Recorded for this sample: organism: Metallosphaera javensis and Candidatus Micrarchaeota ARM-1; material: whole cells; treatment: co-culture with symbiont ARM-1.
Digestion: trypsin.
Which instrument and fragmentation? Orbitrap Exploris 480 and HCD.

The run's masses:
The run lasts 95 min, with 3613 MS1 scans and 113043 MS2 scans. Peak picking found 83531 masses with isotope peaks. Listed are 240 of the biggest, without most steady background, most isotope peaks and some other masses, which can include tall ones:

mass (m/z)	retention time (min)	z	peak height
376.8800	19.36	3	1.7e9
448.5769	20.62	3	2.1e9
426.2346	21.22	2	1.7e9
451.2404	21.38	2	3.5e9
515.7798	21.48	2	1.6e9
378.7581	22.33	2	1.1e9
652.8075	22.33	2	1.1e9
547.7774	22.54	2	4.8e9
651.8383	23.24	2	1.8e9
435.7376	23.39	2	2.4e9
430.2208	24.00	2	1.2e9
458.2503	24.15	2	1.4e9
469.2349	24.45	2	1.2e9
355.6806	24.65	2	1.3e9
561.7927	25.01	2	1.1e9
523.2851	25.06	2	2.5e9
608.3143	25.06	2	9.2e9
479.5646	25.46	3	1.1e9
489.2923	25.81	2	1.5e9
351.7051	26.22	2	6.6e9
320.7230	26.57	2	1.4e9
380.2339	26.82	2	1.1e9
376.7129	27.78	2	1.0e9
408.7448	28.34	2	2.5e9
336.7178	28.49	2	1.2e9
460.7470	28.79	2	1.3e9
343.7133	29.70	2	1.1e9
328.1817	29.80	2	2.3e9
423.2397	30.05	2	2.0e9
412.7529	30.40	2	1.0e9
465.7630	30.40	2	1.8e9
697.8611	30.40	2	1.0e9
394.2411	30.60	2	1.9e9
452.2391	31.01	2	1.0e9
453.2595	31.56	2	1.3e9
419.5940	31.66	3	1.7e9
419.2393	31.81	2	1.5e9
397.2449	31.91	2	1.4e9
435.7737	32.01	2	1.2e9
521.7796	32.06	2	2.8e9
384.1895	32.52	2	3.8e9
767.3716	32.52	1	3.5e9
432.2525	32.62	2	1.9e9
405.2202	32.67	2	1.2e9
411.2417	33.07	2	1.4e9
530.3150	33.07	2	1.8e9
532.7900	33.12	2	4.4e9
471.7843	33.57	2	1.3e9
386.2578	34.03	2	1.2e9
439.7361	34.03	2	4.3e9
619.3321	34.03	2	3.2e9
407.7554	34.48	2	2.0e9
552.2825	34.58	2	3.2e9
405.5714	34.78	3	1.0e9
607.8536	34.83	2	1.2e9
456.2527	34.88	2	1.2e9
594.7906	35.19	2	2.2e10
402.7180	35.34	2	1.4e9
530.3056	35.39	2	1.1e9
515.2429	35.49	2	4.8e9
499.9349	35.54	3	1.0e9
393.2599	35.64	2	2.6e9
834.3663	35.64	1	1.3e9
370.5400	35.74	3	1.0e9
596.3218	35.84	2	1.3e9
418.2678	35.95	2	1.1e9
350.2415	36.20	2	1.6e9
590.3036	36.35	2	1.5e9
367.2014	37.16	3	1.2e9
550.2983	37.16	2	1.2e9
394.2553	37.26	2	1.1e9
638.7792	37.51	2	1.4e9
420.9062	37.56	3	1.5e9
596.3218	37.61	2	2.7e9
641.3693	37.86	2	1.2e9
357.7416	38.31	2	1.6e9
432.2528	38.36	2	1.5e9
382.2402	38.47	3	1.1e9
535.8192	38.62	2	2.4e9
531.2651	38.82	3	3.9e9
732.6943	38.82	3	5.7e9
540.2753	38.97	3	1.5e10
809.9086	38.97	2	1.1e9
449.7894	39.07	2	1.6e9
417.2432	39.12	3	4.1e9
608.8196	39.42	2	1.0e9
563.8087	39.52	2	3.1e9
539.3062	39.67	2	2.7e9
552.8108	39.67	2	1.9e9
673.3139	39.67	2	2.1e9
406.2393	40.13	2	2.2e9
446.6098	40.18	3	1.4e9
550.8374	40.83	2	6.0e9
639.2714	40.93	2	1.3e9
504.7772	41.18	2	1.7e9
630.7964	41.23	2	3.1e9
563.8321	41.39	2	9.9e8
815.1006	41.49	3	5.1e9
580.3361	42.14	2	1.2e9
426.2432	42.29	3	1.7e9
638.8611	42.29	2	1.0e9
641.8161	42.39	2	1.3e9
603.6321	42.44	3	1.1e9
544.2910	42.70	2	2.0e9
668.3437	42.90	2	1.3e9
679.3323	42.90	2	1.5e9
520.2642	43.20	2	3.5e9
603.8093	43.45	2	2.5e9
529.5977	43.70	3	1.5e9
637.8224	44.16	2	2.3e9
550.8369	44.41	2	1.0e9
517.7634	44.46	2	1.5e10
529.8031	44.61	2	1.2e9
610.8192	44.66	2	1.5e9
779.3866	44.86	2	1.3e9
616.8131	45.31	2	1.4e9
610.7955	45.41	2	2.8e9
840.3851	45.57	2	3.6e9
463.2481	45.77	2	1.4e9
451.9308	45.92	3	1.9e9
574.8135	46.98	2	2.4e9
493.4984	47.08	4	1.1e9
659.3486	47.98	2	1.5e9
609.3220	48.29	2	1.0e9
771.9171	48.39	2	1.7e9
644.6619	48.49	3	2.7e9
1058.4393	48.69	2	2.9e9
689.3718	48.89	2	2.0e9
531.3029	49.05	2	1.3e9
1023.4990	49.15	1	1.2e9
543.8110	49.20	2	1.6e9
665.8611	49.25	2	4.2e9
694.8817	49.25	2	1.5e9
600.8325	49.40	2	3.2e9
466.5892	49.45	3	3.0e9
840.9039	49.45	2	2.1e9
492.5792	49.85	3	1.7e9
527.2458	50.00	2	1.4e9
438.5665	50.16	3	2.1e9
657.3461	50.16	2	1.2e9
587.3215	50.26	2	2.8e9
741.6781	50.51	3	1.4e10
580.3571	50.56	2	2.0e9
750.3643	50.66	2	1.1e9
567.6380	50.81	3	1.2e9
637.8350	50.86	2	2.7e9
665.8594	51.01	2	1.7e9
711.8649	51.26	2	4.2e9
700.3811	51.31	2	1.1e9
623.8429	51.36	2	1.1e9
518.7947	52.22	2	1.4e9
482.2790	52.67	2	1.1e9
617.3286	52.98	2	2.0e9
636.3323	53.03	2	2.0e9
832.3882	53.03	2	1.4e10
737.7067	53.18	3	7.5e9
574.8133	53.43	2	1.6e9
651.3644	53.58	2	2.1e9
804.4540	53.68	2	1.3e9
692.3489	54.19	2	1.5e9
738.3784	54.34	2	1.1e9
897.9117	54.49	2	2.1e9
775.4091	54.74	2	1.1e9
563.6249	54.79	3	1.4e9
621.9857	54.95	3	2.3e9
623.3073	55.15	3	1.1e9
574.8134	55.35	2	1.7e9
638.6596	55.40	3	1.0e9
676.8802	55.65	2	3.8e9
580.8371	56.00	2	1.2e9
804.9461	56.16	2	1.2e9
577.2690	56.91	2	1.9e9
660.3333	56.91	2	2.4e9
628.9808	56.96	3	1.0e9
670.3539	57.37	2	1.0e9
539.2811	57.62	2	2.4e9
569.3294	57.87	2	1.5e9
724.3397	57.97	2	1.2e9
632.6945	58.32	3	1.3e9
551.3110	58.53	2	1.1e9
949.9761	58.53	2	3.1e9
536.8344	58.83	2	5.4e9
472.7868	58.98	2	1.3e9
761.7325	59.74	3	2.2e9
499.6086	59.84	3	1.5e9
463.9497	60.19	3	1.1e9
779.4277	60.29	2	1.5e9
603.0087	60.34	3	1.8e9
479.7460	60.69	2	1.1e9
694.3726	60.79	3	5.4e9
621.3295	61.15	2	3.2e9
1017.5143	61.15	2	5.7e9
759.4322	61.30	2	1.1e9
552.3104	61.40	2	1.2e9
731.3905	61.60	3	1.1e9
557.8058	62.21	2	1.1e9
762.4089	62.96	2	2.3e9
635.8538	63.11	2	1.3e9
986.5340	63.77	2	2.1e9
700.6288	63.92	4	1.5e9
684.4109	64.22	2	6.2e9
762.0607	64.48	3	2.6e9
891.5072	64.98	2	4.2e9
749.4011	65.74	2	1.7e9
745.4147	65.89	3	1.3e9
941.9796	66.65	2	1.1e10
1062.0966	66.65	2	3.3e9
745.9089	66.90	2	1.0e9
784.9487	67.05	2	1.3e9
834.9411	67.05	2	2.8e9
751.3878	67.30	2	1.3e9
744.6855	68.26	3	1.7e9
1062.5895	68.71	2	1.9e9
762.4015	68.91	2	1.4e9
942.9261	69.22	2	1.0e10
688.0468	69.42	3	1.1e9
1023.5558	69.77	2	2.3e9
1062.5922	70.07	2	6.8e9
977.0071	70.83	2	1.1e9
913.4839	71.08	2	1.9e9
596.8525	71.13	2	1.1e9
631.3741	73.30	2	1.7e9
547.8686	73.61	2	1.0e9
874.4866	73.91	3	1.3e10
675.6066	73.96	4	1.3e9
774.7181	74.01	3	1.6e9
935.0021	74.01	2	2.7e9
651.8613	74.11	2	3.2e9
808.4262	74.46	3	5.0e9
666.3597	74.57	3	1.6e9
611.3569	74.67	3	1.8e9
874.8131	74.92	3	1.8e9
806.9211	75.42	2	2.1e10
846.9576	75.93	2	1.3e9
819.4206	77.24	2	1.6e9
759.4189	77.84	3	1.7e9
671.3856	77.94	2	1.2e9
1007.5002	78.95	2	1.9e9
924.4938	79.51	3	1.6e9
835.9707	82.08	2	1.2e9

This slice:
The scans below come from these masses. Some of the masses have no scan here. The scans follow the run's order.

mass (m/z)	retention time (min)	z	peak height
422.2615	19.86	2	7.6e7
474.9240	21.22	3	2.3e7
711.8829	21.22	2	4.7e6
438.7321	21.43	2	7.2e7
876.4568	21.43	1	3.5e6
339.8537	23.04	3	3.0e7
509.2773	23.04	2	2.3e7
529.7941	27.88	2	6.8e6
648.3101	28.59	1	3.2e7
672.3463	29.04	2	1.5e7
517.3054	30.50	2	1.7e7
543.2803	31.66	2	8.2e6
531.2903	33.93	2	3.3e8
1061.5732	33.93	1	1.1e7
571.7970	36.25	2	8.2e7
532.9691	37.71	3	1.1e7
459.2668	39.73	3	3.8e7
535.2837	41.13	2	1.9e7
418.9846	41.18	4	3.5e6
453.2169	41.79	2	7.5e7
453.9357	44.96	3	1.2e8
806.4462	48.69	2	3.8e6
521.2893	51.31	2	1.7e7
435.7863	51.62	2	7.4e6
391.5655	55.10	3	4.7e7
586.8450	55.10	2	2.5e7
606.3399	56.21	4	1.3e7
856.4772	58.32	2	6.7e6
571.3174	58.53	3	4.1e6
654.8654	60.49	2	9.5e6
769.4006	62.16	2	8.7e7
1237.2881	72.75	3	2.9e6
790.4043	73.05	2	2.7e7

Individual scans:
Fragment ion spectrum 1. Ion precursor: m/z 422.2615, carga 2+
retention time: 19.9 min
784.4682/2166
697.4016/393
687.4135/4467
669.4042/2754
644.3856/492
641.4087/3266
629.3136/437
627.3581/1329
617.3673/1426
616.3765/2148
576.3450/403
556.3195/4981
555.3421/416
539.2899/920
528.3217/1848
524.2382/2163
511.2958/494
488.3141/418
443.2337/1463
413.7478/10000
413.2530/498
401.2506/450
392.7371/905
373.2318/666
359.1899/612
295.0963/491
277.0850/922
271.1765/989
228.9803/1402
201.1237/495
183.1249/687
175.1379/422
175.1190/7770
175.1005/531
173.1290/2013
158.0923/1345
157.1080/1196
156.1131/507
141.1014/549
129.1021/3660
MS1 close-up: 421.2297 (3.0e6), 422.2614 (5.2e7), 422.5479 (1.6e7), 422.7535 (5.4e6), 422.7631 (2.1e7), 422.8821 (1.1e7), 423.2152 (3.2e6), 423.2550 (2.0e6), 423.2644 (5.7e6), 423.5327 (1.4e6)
Rank 1: RAGASLLR
Chance of being right: 95%
Fragment annotation: y(1)-H2O (157.1080), y(1)-NH3 (158.0923), internal-SL-CO (173.1290), y(1) (175.1190), internal-SL (201.1237), y(2)-NH3 (271.1765), parent-H2O(2+) (413.2530), parent-NH3(2+) (413.7478), b(5) (443.2337), y(4) (488.3141), a(6) (528.3217), b(6)-NH3 (539.2899), b(6) (556.3195), y(6) (616.3765), a(7) (641.4087), b(7) (669.4042), y(7) (687.4135)

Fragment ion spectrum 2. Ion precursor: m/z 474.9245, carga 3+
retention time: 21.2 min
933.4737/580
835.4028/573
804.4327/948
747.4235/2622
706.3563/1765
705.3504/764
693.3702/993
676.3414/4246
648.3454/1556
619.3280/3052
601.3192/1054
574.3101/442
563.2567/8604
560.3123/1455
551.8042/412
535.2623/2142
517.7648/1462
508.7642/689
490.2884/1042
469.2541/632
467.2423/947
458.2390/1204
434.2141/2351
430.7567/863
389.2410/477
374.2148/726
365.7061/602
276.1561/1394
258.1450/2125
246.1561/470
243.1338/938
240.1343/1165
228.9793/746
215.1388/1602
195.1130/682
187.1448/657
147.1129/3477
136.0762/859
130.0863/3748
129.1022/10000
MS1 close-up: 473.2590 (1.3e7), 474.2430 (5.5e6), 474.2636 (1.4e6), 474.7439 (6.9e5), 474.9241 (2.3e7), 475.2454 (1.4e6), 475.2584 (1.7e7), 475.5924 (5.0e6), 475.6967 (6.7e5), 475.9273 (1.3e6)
Rank 1: RYNEIKETIEK
Chance of being right: 99%
Fragment annotation: y(1)-H2O (129.1022), y(1)-NH3 (130.0863), immonium Y (136.0762), y(1) (147.1129), internal-TI-CO (187.1448), internal-TI (215.1388), internal-EI (243.1338), y(2)-H2O (258.1450), y(2) (276.1561), y(6)-NH3(2+) (365.7061), y(6)(2+) (374.2148), y(3) (389.2410), y(7)(2+) (430.7567), b(3) (434.2141), b(7)-H2O(2+) (458.2390), b(7)(2+) (467.2423), parent-NH3(3+) (469.2541), y(4) (490.2884), b(8)-H2O(2+) (508.7642), b(8)(2+) (517.7648), a(4) (535.2623), b(4) (563.2567), b(9)(2+) (574.3101), y(5)-H2O (601.3192), y(5) (619.3280), a(5) (648.3454), b(5) (676.3414), y(6) (747.4235), b(6) (804.4327), b(7) (933.4737)

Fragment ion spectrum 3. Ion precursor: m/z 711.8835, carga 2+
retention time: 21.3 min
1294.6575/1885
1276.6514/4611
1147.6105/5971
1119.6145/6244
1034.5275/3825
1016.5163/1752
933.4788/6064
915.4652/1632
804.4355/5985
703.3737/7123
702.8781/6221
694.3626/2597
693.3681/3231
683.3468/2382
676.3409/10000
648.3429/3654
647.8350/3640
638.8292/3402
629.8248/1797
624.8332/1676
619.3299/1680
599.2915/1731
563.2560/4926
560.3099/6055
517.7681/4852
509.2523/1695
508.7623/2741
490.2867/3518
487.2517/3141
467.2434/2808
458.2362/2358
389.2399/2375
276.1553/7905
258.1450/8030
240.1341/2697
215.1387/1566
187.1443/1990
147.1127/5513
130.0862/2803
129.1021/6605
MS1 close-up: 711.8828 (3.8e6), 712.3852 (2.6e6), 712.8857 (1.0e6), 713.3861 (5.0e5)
Same neutral mass as scan 2, at another charge and at about the same time. The peaks in common include scan 2's b(7), b(7)(2+), b(8)(2+), y(1), y(2), y(3), y(4) and y(5).
Rank 1: RYNEIKETIEK
Chance of being right: 99%
Fragment annotation: y(1)-H2O (129.1021), y(1)-NH3 (130.0862), y(1) (147.1127), internal-TI-CO (187.1443), internal-TI (215.1387), y(2)-H2O (258.1450), y(2) (276.1553), y(3) (389.2399), b(7)-H2O(2+) (458.2362), b(7)(2+) (467.2434), y(4) (490.2867), b(8)-H2O(2+) (508.7623), b(8)-NH3(2+) (509.2523), b(8)(2+) (517.7681), b(4) (563.2560), y(5) (619.3299), y(10)-H2O(2+) (624.8332), b(10)-H2O(2+) (629.8248), b(10)(2+) (638.8292), a(5) (648.3429), b(5) (676.3409), parent-H2O(2+) (702.8781), parent-NH3(2+) (703.3737), b(6) (804.4355), b(7)-H2O (915.4652), b(7) (933.4788), b(8)-H2O (1016.5163), b(8) (1034.5275), a(9) (1119.6145), b(9) (1147.6105), b(10) (1276.6514)

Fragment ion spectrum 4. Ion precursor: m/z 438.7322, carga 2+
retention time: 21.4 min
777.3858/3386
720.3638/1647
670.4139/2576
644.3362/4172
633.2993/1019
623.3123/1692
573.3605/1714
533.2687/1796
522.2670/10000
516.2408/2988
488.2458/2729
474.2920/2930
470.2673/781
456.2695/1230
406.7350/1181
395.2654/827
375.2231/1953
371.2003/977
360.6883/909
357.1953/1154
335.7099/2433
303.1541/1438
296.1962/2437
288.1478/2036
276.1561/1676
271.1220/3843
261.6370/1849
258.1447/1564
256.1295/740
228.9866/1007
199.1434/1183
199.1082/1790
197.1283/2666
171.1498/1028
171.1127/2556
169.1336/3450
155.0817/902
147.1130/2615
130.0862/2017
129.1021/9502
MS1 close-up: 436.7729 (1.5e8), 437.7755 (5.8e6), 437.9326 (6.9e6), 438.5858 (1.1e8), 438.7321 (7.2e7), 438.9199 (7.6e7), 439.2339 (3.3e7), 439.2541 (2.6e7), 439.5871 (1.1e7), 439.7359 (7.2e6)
Rank 1: VGPTPYSR
Chance of being right: 95%
Fragment annotation: a(2) (129.1021), internal-GPT (256.1295), y(4)(2+) (261.6370), y(5)-H2O(2+) (303.1541), y(6)(2+) (360.6883), y(4) (522.2670), y(5) (623.3123), y(6) (720.3638), y(7) (777.3858)

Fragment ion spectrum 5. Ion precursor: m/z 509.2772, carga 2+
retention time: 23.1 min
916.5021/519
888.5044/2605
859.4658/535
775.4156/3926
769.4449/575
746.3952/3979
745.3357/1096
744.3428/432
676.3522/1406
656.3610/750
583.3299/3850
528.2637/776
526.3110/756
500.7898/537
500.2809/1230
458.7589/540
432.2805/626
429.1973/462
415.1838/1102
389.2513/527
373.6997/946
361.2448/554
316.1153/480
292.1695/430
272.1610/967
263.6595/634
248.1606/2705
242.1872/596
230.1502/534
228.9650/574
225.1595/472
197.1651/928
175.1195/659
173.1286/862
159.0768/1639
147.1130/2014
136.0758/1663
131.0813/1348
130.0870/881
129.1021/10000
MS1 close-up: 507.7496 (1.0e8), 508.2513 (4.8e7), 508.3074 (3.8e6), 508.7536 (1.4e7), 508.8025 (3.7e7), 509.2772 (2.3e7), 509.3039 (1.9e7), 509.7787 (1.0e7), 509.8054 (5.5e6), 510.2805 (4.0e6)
Rank 1: TGLYGHTIR
Chance of being right: 99%
Fragment annotation: a(2) (131.0813), immonium Y (136.0758), b(2) (159.0768), y(1) (175.1195), y(4)(2+) (263.6595), b(3) (272.1610), y(5)(2+) (292.1695), y(6)(2+) (373.6997), y(3) (389.2513), y(8)(2+) (458.7589), y(4) (526.3110), y(5) (583.3299), y(6) (746.3952), y(8) (916.5021)

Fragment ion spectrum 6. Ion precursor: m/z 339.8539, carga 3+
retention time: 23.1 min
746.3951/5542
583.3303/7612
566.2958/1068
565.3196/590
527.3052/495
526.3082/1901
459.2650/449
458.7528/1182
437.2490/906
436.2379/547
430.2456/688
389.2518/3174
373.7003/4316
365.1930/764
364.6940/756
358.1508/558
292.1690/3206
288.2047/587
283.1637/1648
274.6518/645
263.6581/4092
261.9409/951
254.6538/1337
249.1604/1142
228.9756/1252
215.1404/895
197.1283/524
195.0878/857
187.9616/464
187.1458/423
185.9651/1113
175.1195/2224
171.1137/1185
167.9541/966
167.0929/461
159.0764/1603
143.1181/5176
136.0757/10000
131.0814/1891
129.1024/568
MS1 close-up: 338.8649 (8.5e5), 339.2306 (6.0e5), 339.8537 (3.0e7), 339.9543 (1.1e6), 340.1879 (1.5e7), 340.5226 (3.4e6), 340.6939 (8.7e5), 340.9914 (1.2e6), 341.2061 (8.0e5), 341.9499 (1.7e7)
The same neutral mass as scan 5, at another charge and at about the same time. The peaks in common include that scan's y(3), y(4), y(4)(2+), y(5), y(5)(2+), y(6), y(6)(2+) and y(8)(2+).
Rank 1: TGLYGHTIR
Chance of being right: 99%
Fragment annotation: a(2) (131.0814), immonium Y (136.0757), internal-GL-CO (143.1181), b(2) (159.0764), internal-GH-CO (167.0929), internal-GL (171.1137), y(1) (175.1195), internal-TI-CO (187.1458), internal-GH (195.0878), internal-TI-H2O (197.1283), internal-TI (215.1404), y(4)-H2O(2+) (254.6538), y(4)(2+) (263.6581), y(5)-H2O(2+) (283.1637), y(2) (288.2047), y(5)(2+) (292.1690), internal-YGH (358.1508), y(6)-H2O(2+) (364.6940), y(6)(2+) (373.7003), y(3) (389.2518), y(7)(2+) (430.2456), y(8)(2+) (458.7528), y(4) (526.3082), y(5)-H2O (565.3196), y(5) (583.3303), y(6) (746.3951)

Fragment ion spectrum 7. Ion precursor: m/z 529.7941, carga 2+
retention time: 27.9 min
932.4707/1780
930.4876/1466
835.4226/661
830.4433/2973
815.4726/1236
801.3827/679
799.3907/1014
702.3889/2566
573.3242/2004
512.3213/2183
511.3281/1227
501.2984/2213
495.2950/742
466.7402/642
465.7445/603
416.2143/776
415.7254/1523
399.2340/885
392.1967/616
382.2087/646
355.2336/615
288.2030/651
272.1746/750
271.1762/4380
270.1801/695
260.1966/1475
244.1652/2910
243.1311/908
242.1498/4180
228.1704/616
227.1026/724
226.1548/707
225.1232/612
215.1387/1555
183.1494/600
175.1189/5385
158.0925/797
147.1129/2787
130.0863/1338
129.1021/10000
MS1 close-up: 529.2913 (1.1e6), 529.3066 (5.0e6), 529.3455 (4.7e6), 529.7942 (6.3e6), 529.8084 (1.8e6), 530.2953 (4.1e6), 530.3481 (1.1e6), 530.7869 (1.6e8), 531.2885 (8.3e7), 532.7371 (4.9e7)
Rank 1: KPC[+57.0215]AWGVLK
Chance of being right: 90%
Fragment annotation: y(1)-H2O (129.1021), y(1)-NH3 (130.0863), y(1) (147.1129), b(2) (226.1548), y(2) (260.1966), y(8)(2+) (465.7445), b(7) (799.3907), y(8) (930.4876)

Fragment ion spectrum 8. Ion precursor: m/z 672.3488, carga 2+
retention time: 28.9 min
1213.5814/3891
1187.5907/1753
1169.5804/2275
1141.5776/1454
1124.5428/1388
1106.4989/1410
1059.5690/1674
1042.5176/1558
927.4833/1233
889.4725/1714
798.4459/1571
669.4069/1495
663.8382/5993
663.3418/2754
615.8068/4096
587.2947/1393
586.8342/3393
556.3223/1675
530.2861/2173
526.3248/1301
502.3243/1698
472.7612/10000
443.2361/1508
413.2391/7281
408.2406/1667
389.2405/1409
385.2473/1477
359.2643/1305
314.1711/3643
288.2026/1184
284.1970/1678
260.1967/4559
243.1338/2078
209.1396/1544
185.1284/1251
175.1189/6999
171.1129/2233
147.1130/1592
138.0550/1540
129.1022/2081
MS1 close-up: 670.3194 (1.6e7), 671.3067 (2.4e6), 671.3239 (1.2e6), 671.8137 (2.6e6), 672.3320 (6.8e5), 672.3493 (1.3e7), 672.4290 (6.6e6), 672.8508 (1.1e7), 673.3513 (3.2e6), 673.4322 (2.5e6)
Rank 1: none found

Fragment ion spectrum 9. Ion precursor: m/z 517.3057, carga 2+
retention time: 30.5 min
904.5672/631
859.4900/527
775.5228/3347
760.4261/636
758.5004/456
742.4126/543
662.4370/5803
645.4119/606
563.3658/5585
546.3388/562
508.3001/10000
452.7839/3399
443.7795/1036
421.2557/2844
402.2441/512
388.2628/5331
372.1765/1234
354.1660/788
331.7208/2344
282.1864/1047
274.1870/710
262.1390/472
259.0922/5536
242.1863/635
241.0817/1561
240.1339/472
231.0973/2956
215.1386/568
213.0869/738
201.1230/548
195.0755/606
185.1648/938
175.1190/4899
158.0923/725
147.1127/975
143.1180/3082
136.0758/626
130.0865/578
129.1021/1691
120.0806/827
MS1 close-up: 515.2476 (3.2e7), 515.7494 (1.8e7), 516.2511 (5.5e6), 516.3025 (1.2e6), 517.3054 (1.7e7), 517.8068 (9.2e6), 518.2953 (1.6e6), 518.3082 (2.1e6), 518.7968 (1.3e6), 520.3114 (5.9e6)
Rank 1: EEIVK[+14.0157]FVR
Chance of being right: 90%
Fragment annotation: immonium F (120.0806), y(1)-NH3 (158.0923), y(1) (175.1190), a(2) (231.0973), b(2)-H2O (241.0817), internal-VK[+14.0157] (242.1863), b(2) (259.0922), y(2) (274.1870), y(4)(2+) (282.1864), y(5)(2+) (331.7208), b(3)-H2O (354.1660), b(3) (372.1765), y(6)(2+) (388.2628), y(3) (421.2557), y(7)-H2O(2+) (443.7795), y(7)(2+) (452.7839), parent-H2O(2+) (508.3001), y(4)-NH3 (546.3388), y(4) (563.3658), y(5)-NH3 (645.4119), y(5) (662.4370), b(6)-H2O (742.4126), b(6) (760.4261), y(6) (775.5228), b(7) (859.4900), y(7) (904.5672)

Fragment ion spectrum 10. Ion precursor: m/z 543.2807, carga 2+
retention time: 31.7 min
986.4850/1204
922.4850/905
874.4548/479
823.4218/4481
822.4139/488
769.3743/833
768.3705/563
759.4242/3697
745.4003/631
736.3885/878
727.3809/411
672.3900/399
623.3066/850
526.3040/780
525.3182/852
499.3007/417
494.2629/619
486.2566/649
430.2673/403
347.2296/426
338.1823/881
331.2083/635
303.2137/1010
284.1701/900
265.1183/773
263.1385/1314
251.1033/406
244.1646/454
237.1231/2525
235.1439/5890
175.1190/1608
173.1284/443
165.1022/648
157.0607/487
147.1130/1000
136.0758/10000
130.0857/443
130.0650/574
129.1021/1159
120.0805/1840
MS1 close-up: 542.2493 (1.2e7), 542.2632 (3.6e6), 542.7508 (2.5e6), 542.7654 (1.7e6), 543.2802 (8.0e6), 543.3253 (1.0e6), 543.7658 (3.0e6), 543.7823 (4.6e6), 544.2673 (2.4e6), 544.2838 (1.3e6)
Rank 1: VYSLEM[+15.9949]TVK
Chance of being right: 99%
Fragment annotation: y(1)-H2O (129.1021), y(1)-NH3 (130.0857), immonium Y (136.0758), y(1) (147.1130), a(2) (235.1439), internal-YS (251.1033), b(2) (263.1385), y(3) (347.2296), y(4)-CH4SO (430.2673), y(4) (494.2629), y(5) (623.3066), y(6)-CH4SO (672.3900), y(6) (736.3885), y(7)-CH4SO (759.4242), y(7) (823.4218), y(8)-CH4SO (922.4850), y(8) (986.4850)

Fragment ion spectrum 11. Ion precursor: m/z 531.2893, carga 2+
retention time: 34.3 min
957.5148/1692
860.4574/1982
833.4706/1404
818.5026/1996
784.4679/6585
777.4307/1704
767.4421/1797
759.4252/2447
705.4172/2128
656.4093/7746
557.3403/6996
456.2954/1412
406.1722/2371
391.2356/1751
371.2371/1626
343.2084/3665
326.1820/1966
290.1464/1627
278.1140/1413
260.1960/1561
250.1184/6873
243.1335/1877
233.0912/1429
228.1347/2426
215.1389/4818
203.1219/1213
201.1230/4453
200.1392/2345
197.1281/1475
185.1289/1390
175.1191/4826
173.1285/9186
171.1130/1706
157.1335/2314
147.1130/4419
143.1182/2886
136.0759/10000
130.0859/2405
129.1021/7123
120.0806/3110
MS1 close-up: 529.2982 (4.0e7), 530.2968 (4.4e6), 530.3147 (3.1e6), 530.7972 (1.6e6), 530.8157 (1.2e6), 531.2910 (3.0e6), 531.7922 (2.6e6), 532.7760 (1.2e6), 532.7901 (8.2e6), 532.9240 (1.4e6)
Rank 1: NYQVTIPAR
Chance of being right: 99%
Fragment annotation: immonium Y (136.0759), internal-VT-CO (173.1285), y(1) (175.1191), internal-TI-H2O (197.1281), internal-QV-CO (200.1392), internal-VT (201.1230), internal-TI (215.1389), internal-QV (228.1347), a(2) (250.1184), b(2) (278.1140), y(3)-NH3 (326.1820), y(3) (343.2084), b(3) (406.1722), y(4) (456.2954), y(5) (557.3403), y(6) (656.4093), y(7)-NH3 (767.4421), y(7) (784.4679)

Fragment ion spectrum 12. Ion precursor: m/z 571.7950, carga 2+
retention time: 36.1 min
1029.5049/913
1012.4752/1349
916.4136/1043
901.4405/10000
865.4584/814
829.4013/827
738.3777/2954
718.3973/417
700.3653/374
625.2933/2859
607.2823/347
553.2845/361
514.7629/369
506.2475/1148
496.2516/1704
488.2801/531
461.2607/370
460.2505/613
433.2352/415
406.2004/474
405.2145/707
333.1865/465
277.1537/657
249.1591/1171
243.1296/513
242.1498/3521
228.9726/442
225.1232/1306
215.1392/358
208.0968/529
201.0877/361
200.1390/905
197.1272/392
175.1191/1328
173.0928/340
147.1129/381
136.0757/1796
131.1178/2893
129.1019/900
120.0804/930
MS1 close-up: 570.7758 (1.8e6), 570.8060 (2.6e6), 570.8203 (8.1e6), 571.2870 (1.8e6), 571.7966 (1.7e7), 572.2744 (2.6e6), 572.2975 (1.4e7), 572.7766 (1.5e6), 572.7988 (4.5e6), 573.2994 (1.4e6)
Rank 1: no reliable match

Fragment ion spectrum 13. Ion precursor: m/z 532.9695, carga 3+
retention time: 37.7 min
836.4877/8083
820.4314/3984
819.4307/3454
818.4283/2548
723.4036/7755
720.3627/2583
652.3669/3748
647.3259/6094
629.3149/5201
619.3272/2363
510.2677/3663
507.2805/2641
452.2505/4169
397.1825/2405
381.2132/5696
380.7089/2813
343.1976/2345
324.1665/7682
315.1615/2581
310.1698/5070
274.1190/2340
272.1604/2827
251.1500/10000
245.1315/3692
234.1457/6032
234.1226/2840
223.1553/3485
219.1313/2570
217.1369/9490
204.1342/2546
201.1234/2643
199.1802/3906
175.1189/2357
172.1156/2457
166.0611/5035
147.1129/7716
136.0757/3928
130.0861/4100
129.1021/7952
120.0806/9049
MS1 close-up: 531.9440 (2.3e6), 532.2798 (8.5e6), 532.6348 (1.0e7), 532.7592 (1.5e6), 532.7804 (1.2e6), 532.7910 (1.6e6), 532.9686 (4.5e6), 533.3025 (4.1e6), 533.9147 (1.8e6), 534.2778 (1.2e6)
Rank 1: LHTASHIIASIAFSK picked at isotope +1
Chance of being right: 99%
Fragment annotation: immonium F (120.0806), y(1)-H2O (129.1021), y(1)-NH3 (130.0861), y(1) (147.1129), internal-SI (201.1234), a(2) (223.1553), y(2) (234.1457), b(2) (251.1500), internal-IAS (272.1604), b(6)-H2O(2+) (315.1615), b(6)(2+) (324.1665), internal-ASIA (343.1976), b(7)(2+) (380.7089), y(3) (381.2132), internal-HTAS (397.1825), y(4) (452.2505), b(10)-H2O(2+) (507.2805), b(5) (510.2677), a(6) (619.3272), b(6)-H2O (629.3149), b(6) (647.3259), y(6) (652.3669), y(7) (723.4036), y(8) (836.4877)

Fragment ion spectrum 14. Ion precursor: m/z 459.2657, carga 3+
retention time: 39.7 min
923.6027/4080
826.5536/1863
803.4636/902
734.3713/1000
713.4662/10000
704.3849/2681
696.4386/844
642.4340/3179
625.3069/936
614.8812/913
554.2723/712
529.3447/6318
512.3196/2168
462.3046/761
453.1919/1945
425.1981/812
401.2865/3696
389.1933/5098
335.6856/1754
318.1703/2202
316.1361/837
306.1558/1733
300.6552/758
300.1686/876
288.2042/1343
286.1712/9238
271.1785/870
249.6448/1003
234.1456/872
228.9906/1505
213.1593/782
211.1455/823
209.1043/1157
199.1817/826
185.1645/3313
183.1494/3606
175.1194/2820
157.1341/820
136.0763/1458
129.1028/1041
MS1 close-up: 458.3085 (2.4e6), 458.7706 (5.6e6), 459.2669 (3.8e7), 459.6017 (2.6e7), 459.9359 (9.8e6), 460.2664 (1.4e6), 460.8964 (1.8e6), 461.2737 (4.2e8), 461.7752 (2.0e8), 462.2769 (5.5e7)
Rank 1: M[+15.9949]PAHPIALQLIR
Chance of being right: 99%
Fragment annotation: y(1) (175.1194), internal-PI-CO (183.1494), internal-AH (209.1043), internal-PI (211.1455), y(2)-NH3 (271.1785), y(2) (288.2042), internal-PAH (306.1558), b(3) (316.1361), b(4)-CH4SO (389.1933), y(3) (401.2865), a(4) (425.1981), b(4) (453.1919), y(8)(2+) (462.3046), y(4)-NH3 (512.3196), y(4) (529.3447), y(11)(2+) (614.8812), y(5) (642.4340), y(6)-NH3 (696.4386), y(6) (713.4662), b(7) (734.3713), y(7) (826.5536), y(8) (923.6027)

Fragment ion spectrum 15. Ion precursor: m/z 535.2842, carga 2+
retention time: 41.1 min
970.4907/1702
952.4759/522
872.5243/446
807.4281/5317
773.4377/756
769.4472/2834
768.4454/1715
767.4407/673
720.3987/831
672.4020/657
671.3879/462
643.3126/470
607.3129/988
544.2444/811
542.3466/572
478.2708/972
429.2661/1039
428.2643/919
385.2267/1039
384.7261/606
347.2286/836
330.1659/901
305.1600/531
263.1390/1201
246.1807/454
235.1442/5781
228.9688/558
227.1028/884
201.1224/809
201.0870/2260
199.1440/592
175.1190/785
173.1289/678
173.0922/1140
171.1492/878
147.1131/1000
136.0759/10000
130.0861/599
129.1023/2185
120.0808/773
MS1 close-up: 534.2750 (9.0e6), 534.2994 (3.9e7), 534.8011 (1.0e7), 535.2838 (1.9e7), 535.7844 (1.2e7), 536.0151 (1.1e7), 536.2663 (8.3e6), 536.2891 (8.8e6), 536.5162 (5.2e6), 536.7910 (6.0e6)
Relative to scan 10, the neutral mass is about 15.99 Da lighter. Shared peaks include that scan's b(2), y(1) and y(3). Moved by the same mass: scan 10's y(4) to 478.2708, y(5) to 607.3129, y(6) to 720.3987, y(7) to 807.4281, y(8) to 970.4907.
Rank 1: VYSLEMTVK
Chance of being right: 99%
Fragment annotation: y(1)-H2O (129.1023), y(1)-NH3 (130.0861), immonium Y (136.0759), y(1) (147.1131), internal-SL-CO (173.1289), internal-SL (201.1224), a(2) (235.1442), y(2) (246.1807), b(2) (263.1390), internal-SLE (330.1659), y(3) (347.2286), y(4) (478.2708), y(5) (607.3129), y(6) (720.3987), y(7) (807.4281), y(8)-H2O (952.4759), y(8) (970.4907)

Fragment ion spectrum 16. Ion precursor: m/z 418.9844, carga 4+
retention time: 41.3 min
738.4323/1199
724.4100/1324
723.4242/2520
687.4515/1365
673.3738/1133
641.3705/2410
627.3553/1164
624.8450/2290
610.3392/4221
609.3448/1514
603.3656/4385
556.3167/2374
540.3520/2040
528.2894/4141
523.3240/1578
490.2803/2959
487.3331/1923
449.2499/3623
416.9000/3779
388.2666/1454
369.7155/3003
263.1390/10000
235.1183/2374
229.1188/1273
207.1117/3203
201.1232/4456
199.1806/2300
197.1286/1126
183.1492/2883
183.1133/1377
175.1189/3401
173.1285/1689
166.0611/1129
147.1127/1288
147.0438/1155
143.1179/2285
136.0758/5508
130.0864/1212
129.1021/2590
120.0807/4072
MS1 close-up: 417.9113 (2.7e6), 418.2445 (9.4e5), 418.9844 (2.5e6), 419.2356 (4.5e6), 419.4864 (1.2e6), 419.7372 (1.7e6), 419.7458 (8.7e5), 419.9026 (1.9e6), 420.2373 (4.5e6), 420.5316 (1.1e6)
Rank 1: VEVPHNFYSIVAK[+14.0157]R
Chance of being right: 85%
Fragment annotation: immonium F (120.0807), immonium Y (136.0758), y(1) (175.1189), a(2) (201.1232), b(2) (229.1188), y(3) (388.2666), y(10)(3+) (416.9000), y(11)(3+) (449.2499), y(4) (487.3331), y(9)(2+) (556.3167), y(10)(2+) (624.8450), y(11)(2+) (673.3738), y(6) (687.4515)

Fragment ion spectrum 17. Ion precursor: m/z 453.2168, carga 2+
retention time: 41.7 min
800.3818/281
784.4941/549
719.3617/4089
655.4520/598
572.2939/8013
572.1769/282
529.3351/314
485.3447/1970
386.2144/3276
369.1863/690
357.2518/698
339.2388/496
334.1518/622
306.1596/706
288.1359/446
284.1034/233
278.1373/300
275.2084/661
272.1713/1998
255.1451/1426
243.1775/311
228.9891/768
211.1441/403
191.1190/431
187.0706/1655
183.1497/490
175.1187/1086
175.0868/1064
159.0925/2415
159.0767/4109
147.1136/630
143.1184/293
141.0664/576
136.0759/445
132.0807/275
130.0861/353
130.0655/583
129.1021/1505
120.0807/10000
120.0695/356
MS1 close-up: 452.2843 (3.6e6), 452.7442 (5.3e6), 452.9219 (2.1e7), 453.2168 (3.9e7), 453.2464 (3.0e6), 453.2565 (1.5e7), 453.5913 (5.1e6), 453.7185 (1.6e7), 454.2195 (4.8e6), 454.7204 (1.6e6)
Rank 1: DAFWNPR
Chance of being right: 85%
Fragment annotation: immonium F (120.0807), a(2) (159.0767), immonium W (159.0925), y(1) (175.1187), b(2) (187.0706), y(2)-NH3 (255.1451), y(2) (272.1713), y(4)-NH3(2+) (278.1373), internal-FW-CO (306.1596), internal-FW (334.1518), y(3)-NH3 (369.1863), y(3) (386.2144), y(4) (572.2939), y(5) (719.3617)

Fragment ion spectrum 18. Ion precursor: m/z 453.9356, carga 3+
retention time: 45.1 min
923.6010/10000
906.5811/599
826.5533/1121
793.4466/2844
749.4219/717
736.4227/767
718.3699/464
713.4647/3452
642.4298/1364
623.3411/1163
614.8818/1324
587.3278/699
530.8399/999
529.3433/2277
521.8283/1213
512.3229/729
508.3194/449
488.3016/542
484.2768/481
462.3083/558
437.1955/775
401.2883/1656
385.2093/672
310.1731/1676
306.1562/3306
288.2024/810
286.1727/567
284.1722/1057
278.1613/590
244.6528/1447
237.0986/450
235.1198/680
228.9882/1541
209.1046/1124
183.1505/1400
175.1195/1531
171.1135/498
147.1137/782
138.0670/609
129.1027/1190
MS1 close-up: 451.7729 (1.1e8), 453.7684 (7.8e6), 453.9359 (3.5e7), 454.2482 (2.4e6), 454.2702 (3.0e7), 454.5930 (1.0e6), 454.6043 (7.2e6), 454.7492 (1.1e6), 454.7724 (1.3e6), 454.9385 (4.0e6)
Relative to scan 14, this peptide measures about 15.99 Da lighter. Recurring here: scan 14's y(3), y(4), y(5), y(6), y(7), y(8), y(8)(2+) and y(11)(2+). Moved by the same mass: that scan's b(4) to 437.1955, b(7) to 718.3699.
Rank 1: MPAHPIALQLIR
Chance of being right: 99%
Fragment annotation: y(1) (175.1195), internal-AH (209.1046), internal-HP (235.1198), y(2) (288.2024), internal-PAH (306.1562), y(3) (401.2883), b(4) (437.1955), y(8)(2+) (462.3083), y(4)-NH3 (512.3229), y(4) (529.3433), y(9)(2+) (530.8399), internal-PAHPIA (587.3278), y(11)(2+) (614.8818), y(5) (642.4298), y(6) (713.4647), b(7) (718.3699), y(7) (826.5533), y(8)-NH3 (906.5811), y(8) (923.6010)

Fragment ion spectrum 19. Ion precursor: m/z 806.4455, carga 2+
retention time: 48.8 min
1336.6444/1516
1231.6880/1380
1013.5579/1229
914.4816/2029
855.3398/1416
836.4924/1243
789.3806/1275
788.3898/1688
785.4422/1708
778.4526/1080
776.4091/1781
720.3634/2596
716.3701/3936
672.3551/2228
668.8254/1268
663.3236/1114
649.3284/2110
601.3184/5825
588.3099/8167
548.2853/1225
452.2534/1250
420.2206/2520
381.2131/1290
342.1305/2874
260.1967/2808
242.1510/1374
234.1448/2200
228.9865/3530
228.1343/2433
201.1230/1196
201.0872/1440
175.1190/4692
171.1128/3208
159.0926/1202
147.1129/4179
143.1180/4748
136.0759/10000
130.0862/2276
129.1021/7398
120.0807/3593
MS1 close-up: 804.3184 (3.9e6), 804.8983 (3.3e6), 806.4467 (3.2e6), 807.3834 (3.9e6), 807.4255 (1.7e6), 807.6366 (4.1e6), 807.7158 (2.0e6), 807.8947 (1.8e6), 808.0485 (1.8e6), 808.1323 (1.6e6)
Rank 1: LH[+15.9949]TASHIIASIAFSK
Chance of being right: 20%
Next best: LHTASH[+15.9949]IIASIAFSK (20%)
The doubt is over which residue is modified.
Fragment annotation (best match): immonium F (120.0807), y(1)-H2O (129.1021), y(1)-NH3 (130.0862), y(1) (147.1129), y(2) (234.1448), y(3) (381.2131), y(4) (452.2534), b(6) (663.3236), b(7) (776.4091), y(8) (836.4924), b(12) (1231.6880)

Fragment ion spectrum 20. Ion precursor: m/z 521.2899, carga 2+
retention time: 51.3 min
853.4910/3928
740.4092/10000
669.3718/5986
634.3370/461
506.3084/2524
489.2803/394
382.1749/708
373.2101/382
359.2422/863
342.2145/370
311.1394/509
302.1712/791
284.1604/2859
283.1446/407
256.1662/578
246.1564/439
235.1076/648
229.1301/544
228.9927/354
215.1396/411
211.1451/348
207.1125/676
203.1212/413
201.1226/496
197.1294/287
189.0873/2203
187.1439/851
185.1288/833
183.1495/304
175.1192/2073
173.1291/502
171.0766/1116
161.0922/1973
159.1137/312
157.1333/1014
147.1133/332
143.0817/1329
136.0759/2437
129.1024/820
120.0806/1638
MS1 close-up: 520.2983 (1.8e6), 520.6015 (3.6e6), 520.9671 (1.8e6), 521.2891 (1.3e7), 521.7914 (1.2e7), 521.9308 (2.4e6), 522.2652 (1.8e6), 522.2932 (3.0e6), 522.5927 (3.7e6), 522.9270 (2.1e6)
Rank 1: STIAYFLAR
Chance of being right: 99%
Fragment annotation: immonium F (120.0806), immonium Y (136.0759), internal-IA-CO (157.1333), a(2) (161.0922), b(2)-H2O (171.0766), y(1) (175.1192), internal-IA (185.1288), internal-TI-CO (187.1439), b(2) (189.0873), internal-TI-H2O (197.1294), internal-AY-CO (207.1125), internal-TI (215.1396), y(2)-NH3 (229.1301), internal-AY (235.1076), y(2) (246.1564), internal-YF-CO (283.1446), b(3)-H2O (284.1604), b(3) (302.1712), internal-YF (311.1394), y(3)-NH3 (342.2145), y(3) (359.2422), b(4) (373.2101), internal-AYF (382.1749), y(4)-NH3 (489.2803), y(4) (506.3084), y(5) (669.3718), y(6) (740.4092), y(7) (853.4910)

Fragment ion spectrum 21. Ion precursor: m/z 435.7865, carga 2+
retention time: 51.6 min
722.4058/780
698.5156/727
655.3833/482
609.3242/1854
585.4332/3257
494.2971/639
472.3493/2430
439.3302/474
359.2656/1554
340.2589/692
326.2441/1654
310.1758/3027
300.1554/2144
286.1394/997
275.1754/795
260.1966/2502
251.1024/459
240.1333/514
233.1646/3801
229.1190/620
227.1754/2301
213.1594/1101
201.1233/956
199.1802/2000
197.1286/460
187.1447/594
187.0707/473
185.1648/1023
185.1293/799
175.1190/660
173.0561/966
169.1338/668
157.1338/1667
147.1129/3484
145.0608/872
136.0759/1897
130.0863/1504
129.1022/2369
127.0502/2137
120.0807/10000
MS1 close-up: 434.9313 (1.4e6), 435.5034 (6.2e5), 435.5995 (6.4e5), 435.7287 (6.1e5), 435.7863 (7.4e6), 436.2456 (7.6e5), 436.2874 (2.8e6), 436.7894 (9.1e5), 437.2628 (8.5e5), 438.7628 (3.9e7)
Rank 1: GDILIVIK
Chance of being right: 99%
Fragment annotation: y(1)-H2O (129.1022), y(1)-NH3 (130.0863), a(2) (145.0608), y(1) (147.1129), b(2) (173.0561), y(2) (260.1966), b(3) (286.1394), internal-LIV (326.2441), internal-ILI (340.2589), y(3) (359.2656), internal-ILIV (439.3302), y(4) (472.3493), b(5)-H2O (494.2971), y(5) (585.4332), y(6) (698.5156)

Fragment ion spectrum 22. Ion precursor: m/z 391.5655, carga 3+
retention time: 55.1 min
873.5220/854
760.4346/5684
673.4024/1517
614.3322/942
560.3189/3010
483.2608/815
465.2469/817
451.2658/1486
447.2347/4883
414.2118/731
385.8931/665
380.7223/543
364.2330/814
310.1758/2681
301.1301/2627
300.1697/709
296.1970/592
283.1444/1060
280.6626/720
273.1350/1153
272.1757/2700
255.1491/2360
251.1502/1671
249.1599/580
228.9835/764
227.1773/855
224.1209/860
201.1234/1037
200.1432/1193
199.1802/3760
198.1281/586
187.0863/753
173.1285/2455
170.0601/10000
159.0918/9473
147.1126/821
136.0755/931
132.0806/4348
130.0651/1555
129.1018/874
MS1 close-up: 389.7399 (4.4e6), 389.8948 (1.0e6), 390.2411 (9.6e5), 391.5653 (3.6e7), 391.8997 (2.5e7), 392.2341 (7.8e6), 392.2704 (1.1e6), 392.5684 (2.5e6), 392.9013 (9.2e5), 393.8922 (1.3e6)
Rank 1: WLLSIIHYK
Chance of being right: 99%
Fragment annotation: y(1)-H2O (129.1018), immonium Y (136.0755), y(1) (147.1126), immonium W (159.0918), internal-LS-CO (173.1285), internal-LL-CO (199.1802), internal-LS (201.1234), y(3)(2+) (224.1209), internal-LL (227.1773), internal-IH (251.1502), a(2) (272.1757), internal-HY-CO (273.1350), y(4)(2+) (280.6626), b(2) (300.1697), internal-HY (301.1301), y(2) (310.1758), internal-IIH (364.2330), y(6)(2+) (380.7223), parent-NH3(3+) (385.8931), internal-IHY (414.2118), y(3) (447.2347), internal-SIIH (451.2658), y(4) (560.3189), y(5) (673.4024), y(6) (760.4346), y(7) (873.5220)

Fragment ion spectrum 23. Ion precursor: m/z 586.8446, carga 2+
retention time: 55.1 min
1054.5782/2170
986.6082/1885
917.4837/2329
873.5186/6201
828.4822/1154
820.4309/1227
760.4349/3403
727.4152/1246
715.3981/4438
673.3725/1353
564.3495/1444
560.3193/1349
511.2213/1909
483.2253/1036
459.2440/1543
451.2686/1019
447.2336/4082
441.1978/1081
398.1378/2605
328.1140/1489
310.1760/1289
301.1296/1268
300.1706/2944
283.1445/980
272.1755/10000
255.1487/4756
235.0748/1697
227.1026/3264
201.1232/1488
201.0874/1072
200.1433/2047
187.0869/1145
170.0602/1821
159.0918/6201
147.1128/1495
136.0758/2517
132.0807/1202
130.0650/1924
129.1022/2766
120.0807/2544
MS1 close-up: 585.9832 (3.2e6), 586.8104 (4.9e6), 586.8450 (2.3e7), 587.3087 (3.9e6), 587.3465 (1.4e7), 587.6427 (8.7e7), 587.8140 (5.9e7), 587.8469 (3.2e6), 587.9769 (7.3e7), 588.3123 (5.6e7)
The same neutral mass as scan 22, at another charge and at about the same time. The peaks in common include that scan's b(2), y(1), y(2), y(3), y(4), y(6) and y(7).
Rank 1: WLLSIIHYK
Chance of being right: 99%
Fragment annotation: y(1)-H2O (129.1022), immonium Y (136.0758), y(1) (147.1128), immonium W (159.0918), internal-LS (201.1232), a(2) (272.1755), b(2) (300.1706), internal-HY (301.1296), y(2) (310.1760), y(3) (447.2336), internal-SIIH (451.2686), y(4) (560.3193), y(6) (760.4349), y(7) (873.5186), y(8) (986.6082)

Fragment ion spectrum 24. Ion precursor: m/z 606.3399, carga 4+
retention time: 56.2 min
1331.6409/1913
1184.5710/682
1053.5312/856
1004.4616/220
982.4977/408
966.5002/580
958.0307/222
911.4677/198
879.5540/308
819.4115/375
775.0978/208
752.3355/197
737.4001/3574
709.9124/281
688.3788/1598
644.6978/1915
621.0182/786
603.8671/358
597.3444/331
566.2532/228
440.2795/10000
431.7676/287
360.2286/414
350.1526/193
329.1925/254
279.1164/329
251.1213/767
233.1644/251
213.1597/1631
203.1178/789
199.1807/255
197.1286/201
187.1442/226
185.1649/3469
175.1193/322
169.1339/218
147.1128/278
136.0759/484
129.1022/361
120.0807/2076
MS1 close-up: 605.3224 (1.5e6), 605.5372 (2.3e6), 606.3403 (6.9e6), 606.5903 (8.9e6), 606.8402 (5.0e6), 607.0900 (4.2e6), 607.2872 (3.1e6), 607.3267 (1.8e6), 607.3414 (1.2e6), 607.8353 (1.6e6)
Rank 1: VIFMAATNRPDIVDPALIRPGR
Chance of being right: 99%
Fragment annotation: immonium F (120.0807), y(1) (175.1193), a(2) (185.1649), b(2) (213.1597), internal-FM-CO (251.1213), internal-FM (279.1164), y(3) (329.1925), internal-FMA (350.1526), b(3) (360.2286), y(8)-NH3(2+) (431.7676), y(8)(2+) (440.2795), y(16)(3+) (597.3444), y(11)(2+) (603.8671), y(17)(3+) (621.0182), y(18)(3+) (644.6978), y(19)(3+) (688.3788), y(13)(2+) (709.9124), y(20)(3+) (737.4001), y(21)(3+) (775.0978), y(8) (879.5540), y(18)-NH3(2+) (958.0307)

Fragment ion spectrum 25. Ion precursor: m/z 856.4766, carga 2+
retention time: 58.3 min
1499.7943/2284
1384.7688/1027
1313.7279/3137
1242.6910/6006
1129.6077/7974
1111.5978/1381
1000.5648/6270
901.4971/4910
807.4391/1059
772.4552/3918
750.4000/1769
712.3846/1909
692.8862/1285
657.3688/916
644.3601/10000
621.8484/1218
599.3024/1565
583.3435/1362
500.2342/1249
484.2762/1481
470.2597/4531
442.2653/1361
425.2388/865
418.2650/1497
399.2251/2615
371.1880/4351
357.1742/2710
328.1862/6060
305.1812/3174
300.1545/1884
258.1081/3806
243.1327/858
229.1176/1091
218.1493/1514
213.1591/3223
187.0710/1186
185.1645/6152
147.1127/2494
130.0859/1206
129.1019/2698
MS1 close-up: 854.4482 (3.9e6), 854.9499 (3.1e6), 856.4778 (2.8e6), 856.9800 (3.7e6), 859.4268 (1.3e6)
Rank 1: VLDAALEVEKPEISAK
Chance of being right: 99%
Fragment annotation: y(1)-H2O (129.1019), y(1)-NH3 (130.0859), y(1) (147.1127), a(2) (185.1645), internal-DA (187.0710), b(2) (213.1591), y(2) (218.1493), internal-LD (229.1176), internal-LE (243.1327), internal-DAA (258.1081), internal-LDA (300.1545), y(3) (305.1812), b(3) (328.1862), b(4) (399.2251), y(4) (418.2650), a(5) (442.2653), b(5) (470.2597), b(6) (583.3435), y(11)(2+) (621.8484), y(6) (644.3601), y(12)(2+) (657.3688), y(13)(2+) (692.8862), b(7) (712.3846), y(14)(2+) (750.4000), y(7) (772.4552), y(8) (901.4971), y(9) (1000.5648), y(10)-H2O (1111.5978), y(10) (1129.6077), y(11) (1242.6910), y(12) (1313.7279), y(13) (1384.7688), y(14) (1499.7943)

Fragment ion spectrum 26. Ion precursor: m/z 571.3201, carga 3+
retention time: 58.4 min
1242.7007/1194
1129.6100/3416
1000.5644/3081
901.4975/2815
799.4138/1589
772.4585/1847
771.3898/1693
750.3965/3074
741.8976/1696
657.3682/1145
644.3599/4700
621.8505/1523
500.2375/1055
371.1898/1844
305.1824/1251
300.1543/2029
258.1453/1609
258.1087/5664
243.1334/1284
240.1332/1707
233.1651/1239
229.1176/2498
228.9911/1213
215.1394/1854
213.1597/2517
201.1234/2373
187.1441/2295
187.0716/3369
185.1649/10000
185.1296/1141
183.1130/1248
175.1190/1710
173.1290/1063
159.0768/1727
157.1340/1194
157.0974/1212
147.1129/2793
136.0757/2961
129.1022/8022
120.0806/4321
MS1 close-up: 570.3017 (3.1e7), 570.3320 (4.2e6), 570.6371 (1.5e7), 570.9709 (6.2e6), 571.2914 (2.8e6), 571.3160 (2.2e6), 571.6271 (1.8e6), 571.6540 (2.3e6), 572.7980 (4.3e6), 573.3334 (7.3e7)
Same neutral mass as scan 25, at another charge and at about the same time. Recurring here: that scan's y(7), y(8), y(9), y(10), y(11), y(11)(2+), y(12)(2+) and y(14)(2+).
Rank 1: VLDAALEVEKPEISAK
Chance of being right: 99%
Fragment annotation: y(1)-H2O (129.1022), y(1) (147.1129), internal-AL-CO (157.1340), internal-SA (159.0768), internal-AL (185.1296), a(2) (185.1649), internal-DA (187.0716), y(2)-NH3 (201.1234), b(2) (213.1597), internal-LE-CO (215.1394), internal-LD (229.1176), internal-EK-H2O (240.1332), internal-LE (243.1334), internal-DAA (258.1087), internal-EK (258.1453), internal-LDA (300.1543), y(3) (305.1824), internal-LDAA (371.1898), y(11)(2+) (621.8505), y(6) (644.3599), y(12)(2+) (657.3682), y(14)(2+) (750.3965), y(7) (772.4585), y(8) (901.4975), y(9) (1000.5644), y(10) (1129.6100), y(11) (1242.7007)

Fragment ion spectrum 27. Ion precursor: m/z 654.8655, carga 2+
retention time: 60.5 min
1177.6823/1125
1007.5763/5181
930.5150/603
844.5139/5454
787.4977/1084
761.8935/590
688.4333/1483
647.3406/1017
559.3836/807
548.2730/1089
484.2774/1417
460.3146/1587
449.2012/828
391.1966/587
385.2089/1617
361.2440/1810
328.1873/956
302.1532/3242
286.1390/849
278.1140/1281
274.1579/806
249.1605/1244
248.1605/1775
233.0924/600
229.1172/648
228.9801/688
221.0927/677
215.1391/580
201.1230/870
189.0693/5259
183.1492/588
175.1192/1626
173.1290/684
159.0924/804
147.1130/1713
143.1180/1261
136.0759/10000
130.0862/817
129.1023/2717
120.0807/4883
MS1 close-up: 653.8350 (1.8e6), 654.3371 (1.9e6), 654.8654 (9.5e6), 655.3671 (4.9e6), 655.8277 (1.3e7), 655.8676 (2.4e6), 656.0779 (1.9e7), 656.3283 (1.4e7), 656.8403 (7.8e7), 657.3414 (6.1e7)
Rank 1: MGIYGVEVVITK
Chance of being right: 99%
Fragment annotation: y(1)-H2O (129.1023), y(1)-NH3 (130.0862), immonium Y (136.0759), y(1) (147.1130), b(2) (189.0693), internal-VE-CO (201.1230), internal-IT (215.1391), internal-YG (221.0927), internal-VE (229.1172), y(2) (248.1605), a(3) (274.1579), internal-GVE (286.1390), b(3) (302.1532), internal-VEV (328.1873), y(3) (361.2440), internal-GVEV (385.2089), internal-GIYG (391.1966), internal-YGVE (449.2012), y(4) (460.3146), y(5) (559.3836), y(7) (787.4977), y(8) (844.5139), y(9) (1007.5763), y(11) (1177.6823)

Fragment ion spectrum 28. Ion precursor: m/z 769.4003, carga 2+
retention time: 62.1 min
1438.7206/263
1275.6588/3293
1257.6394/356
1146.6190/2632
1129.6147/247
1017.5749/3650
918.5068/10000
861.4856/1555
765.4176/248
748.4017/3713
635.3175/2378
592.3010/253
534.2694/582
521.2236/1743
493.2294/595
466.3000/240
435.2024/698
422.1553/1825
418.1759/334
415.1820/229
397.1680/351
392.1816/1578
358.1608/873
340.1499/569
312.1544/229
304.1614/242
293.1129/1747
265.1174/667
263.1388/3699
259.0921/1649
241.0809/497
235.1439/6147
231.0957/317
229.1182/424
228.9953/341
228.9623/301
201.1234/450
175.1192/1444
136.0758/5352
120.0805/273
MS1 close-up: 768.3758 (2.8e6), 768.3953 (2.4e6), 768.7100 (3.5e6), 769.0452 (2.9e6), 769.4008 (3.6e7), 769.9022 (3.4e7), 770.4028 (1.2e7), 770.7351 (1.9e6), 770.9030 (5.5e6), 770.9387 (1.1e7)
Rank 1: VYEEVGIITVMER
Chance of being right: 99%
Fragment annotation: immonium Y (136.0758), y(1) (175.1192), internal-TV (201.1234), internal-EV (229.1182), internal-EE-CO (231.0957), a(2) (235.1439), internal-EE-H2O (241.0809), internal-EE (259.0921), b(2) (263.1388), internal-YE-CO (265.1174), internal-YE (293.1129), y(2) (304.1614), internal-EEV-H2O (340.1499), internal-EEV (358.1608), b(3) (392.1816), internal-EEVG (415.1820), y(3)-NH3 (418.1759), internal-YEE (422.1553), y(3) (435.2024), a(4) (493.2294), b(4) (521.2236), y(4) (534.2694), y(5) (635.3175), y(6) (748.4017), y(7) (861.4856), y(8) (918.5068), y(9) (1017.5749), y(10) (1146.6190), y(11)-H2O (1257.6394), y(11) (1275.6588), y(12) (1438.7206)

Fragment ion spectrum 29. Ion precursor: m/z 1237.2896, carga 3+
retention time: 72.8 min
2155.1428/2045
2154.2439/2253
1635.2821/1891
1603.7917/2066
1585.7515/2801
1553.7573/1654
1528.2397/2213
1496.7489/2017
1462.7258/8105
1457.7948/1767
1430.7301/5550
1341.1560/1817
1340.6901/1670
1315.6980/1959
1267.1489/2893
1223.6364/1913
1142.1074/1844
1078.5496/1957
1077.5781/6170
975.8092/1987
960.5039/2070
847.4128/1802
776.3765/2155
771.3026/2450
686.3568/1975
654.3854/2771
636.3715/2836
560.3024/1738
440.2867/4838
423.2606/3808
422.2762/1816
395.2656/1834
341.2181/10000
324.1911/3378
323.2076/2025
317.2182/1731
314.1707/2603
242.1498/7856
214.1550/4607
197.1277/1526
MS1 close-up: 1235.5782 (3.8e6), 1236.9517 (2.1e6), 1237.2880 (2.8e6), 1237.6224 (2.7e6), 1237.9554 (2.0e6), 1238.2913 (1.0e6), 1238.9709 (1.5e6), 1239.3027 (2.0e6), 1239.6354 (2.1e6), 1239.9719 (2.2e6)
Rank 1: QLVIVDM[+15.9949]PFMSYEPSNEVAVKNAGILASEGADAVK picked at isotope +1
Chance of being right: 25%
Next best: QLIVVDM[+15.9949]PFMSYEPSNEVAVKNAGILASEGADAVK picked at isotope +1 (20%); QLIVVDMPFM[+15.9949]SYEPSNEVAVKNAGILASEGADAVK picked at isotope +1 (15%); QLIVVDMPFMSYEP[+15.9949]SNEVAVKNAGILASEGADAVK picked at isotope +1 (10%)
Fragment annotation (best match): a(2) (214.1550), b(2) (242.1498), y(3) (317.2182), b(3)-H2O (323.2076), b(3)-NH3 (324.1911), b(3) (341.2181), y(6) (560.3024), y(8) (776.3765), y(9) (847.4128), y(10) (960.5039), y(14) (1315.6980), b(30)(2+) (1603.7917)

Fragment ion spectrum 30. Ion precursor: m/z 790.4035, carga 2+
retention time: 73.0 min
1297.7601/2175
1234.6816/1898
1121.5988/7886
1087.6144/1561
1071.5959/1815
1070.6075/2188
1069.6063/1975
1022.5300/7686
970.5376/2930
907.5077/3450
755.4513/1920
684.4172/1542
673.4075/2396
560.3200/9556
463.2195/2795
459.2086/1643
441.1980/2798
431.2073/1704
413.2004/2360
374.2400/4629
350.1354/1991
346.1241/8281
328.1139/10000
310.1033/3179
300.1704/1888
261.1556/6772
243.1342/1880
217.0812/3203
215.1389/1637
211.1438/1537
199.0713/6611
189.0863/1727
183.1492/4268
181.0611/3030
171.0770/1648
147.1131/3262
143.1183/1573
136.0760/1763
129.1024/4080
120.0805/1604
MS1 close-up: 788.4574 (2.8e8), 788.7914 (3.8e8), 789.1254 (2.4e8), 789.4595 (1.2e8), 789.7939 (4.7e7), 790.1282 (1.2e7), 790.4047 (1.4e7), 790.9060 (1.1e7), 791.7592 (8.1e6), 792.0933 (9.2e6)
Rank 1: not identified

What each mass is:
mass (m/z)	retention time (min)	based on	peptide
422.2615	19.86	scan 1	RAGASLLR
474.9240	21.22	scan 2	RYNEIKETIEK
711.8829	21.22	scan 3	RYNEIKETIEK
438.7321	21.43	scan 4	VGPTPYSR
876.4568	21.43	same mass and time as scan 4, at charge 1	VGPTPYSR
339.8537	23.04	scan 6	TGLYGHTIR
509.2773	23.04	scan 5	TGLYGHTIR
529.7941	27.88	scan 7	KPC[+57.0215]AWGVLK
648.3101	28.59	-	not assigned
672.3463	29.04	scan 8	not assigned
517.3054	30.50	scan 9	EEIVK[+14.0157]FVR
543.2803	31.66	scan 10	VYSLEM[+15.9949]TVK
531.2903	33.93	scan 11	NYQVTIPAR
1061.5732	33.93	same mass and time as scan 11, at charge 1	NYQVTIPAR
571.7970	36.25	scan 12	not assigned
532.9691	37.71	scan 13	LHTASHIIASIAFSK picked at isotope +1
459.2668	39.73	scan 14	M[+15.9949]PAHPIALQLIR
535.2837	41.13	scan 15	VYSLEMTVK
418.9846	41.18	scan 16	VEVPHNFYSIVAK[+14.0157]R
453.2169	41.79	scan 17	DAFWNPR
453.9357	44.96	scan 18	MPAHPIALQLIR
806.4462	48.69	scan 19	LH[+15.9949]TASHIIASIAFSK (only a guess)
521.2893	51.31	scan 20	STIAYFLAR
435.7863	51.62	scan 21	GDILIVIK
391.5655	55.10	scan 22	WLLSIIHYK
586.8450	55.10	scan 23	WLLSIIHYK
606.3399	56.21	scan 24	VIFMAATNRPDIVDPALIRPGR
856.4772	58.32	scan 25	VLDAALEVEKPEISAK
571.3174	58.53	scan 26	VLDAALEVEKPEISAK
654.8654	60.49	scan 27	MGIYGVEVVITK
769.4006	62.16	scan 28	VYEEVGIITVMER
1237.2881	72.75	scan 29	QLVIVDM[+15.9949]PFMSYEPSNEVAVKNAGILASEGADAVK picked at isotope +1 (only a guess)
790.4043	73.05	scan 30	not assigned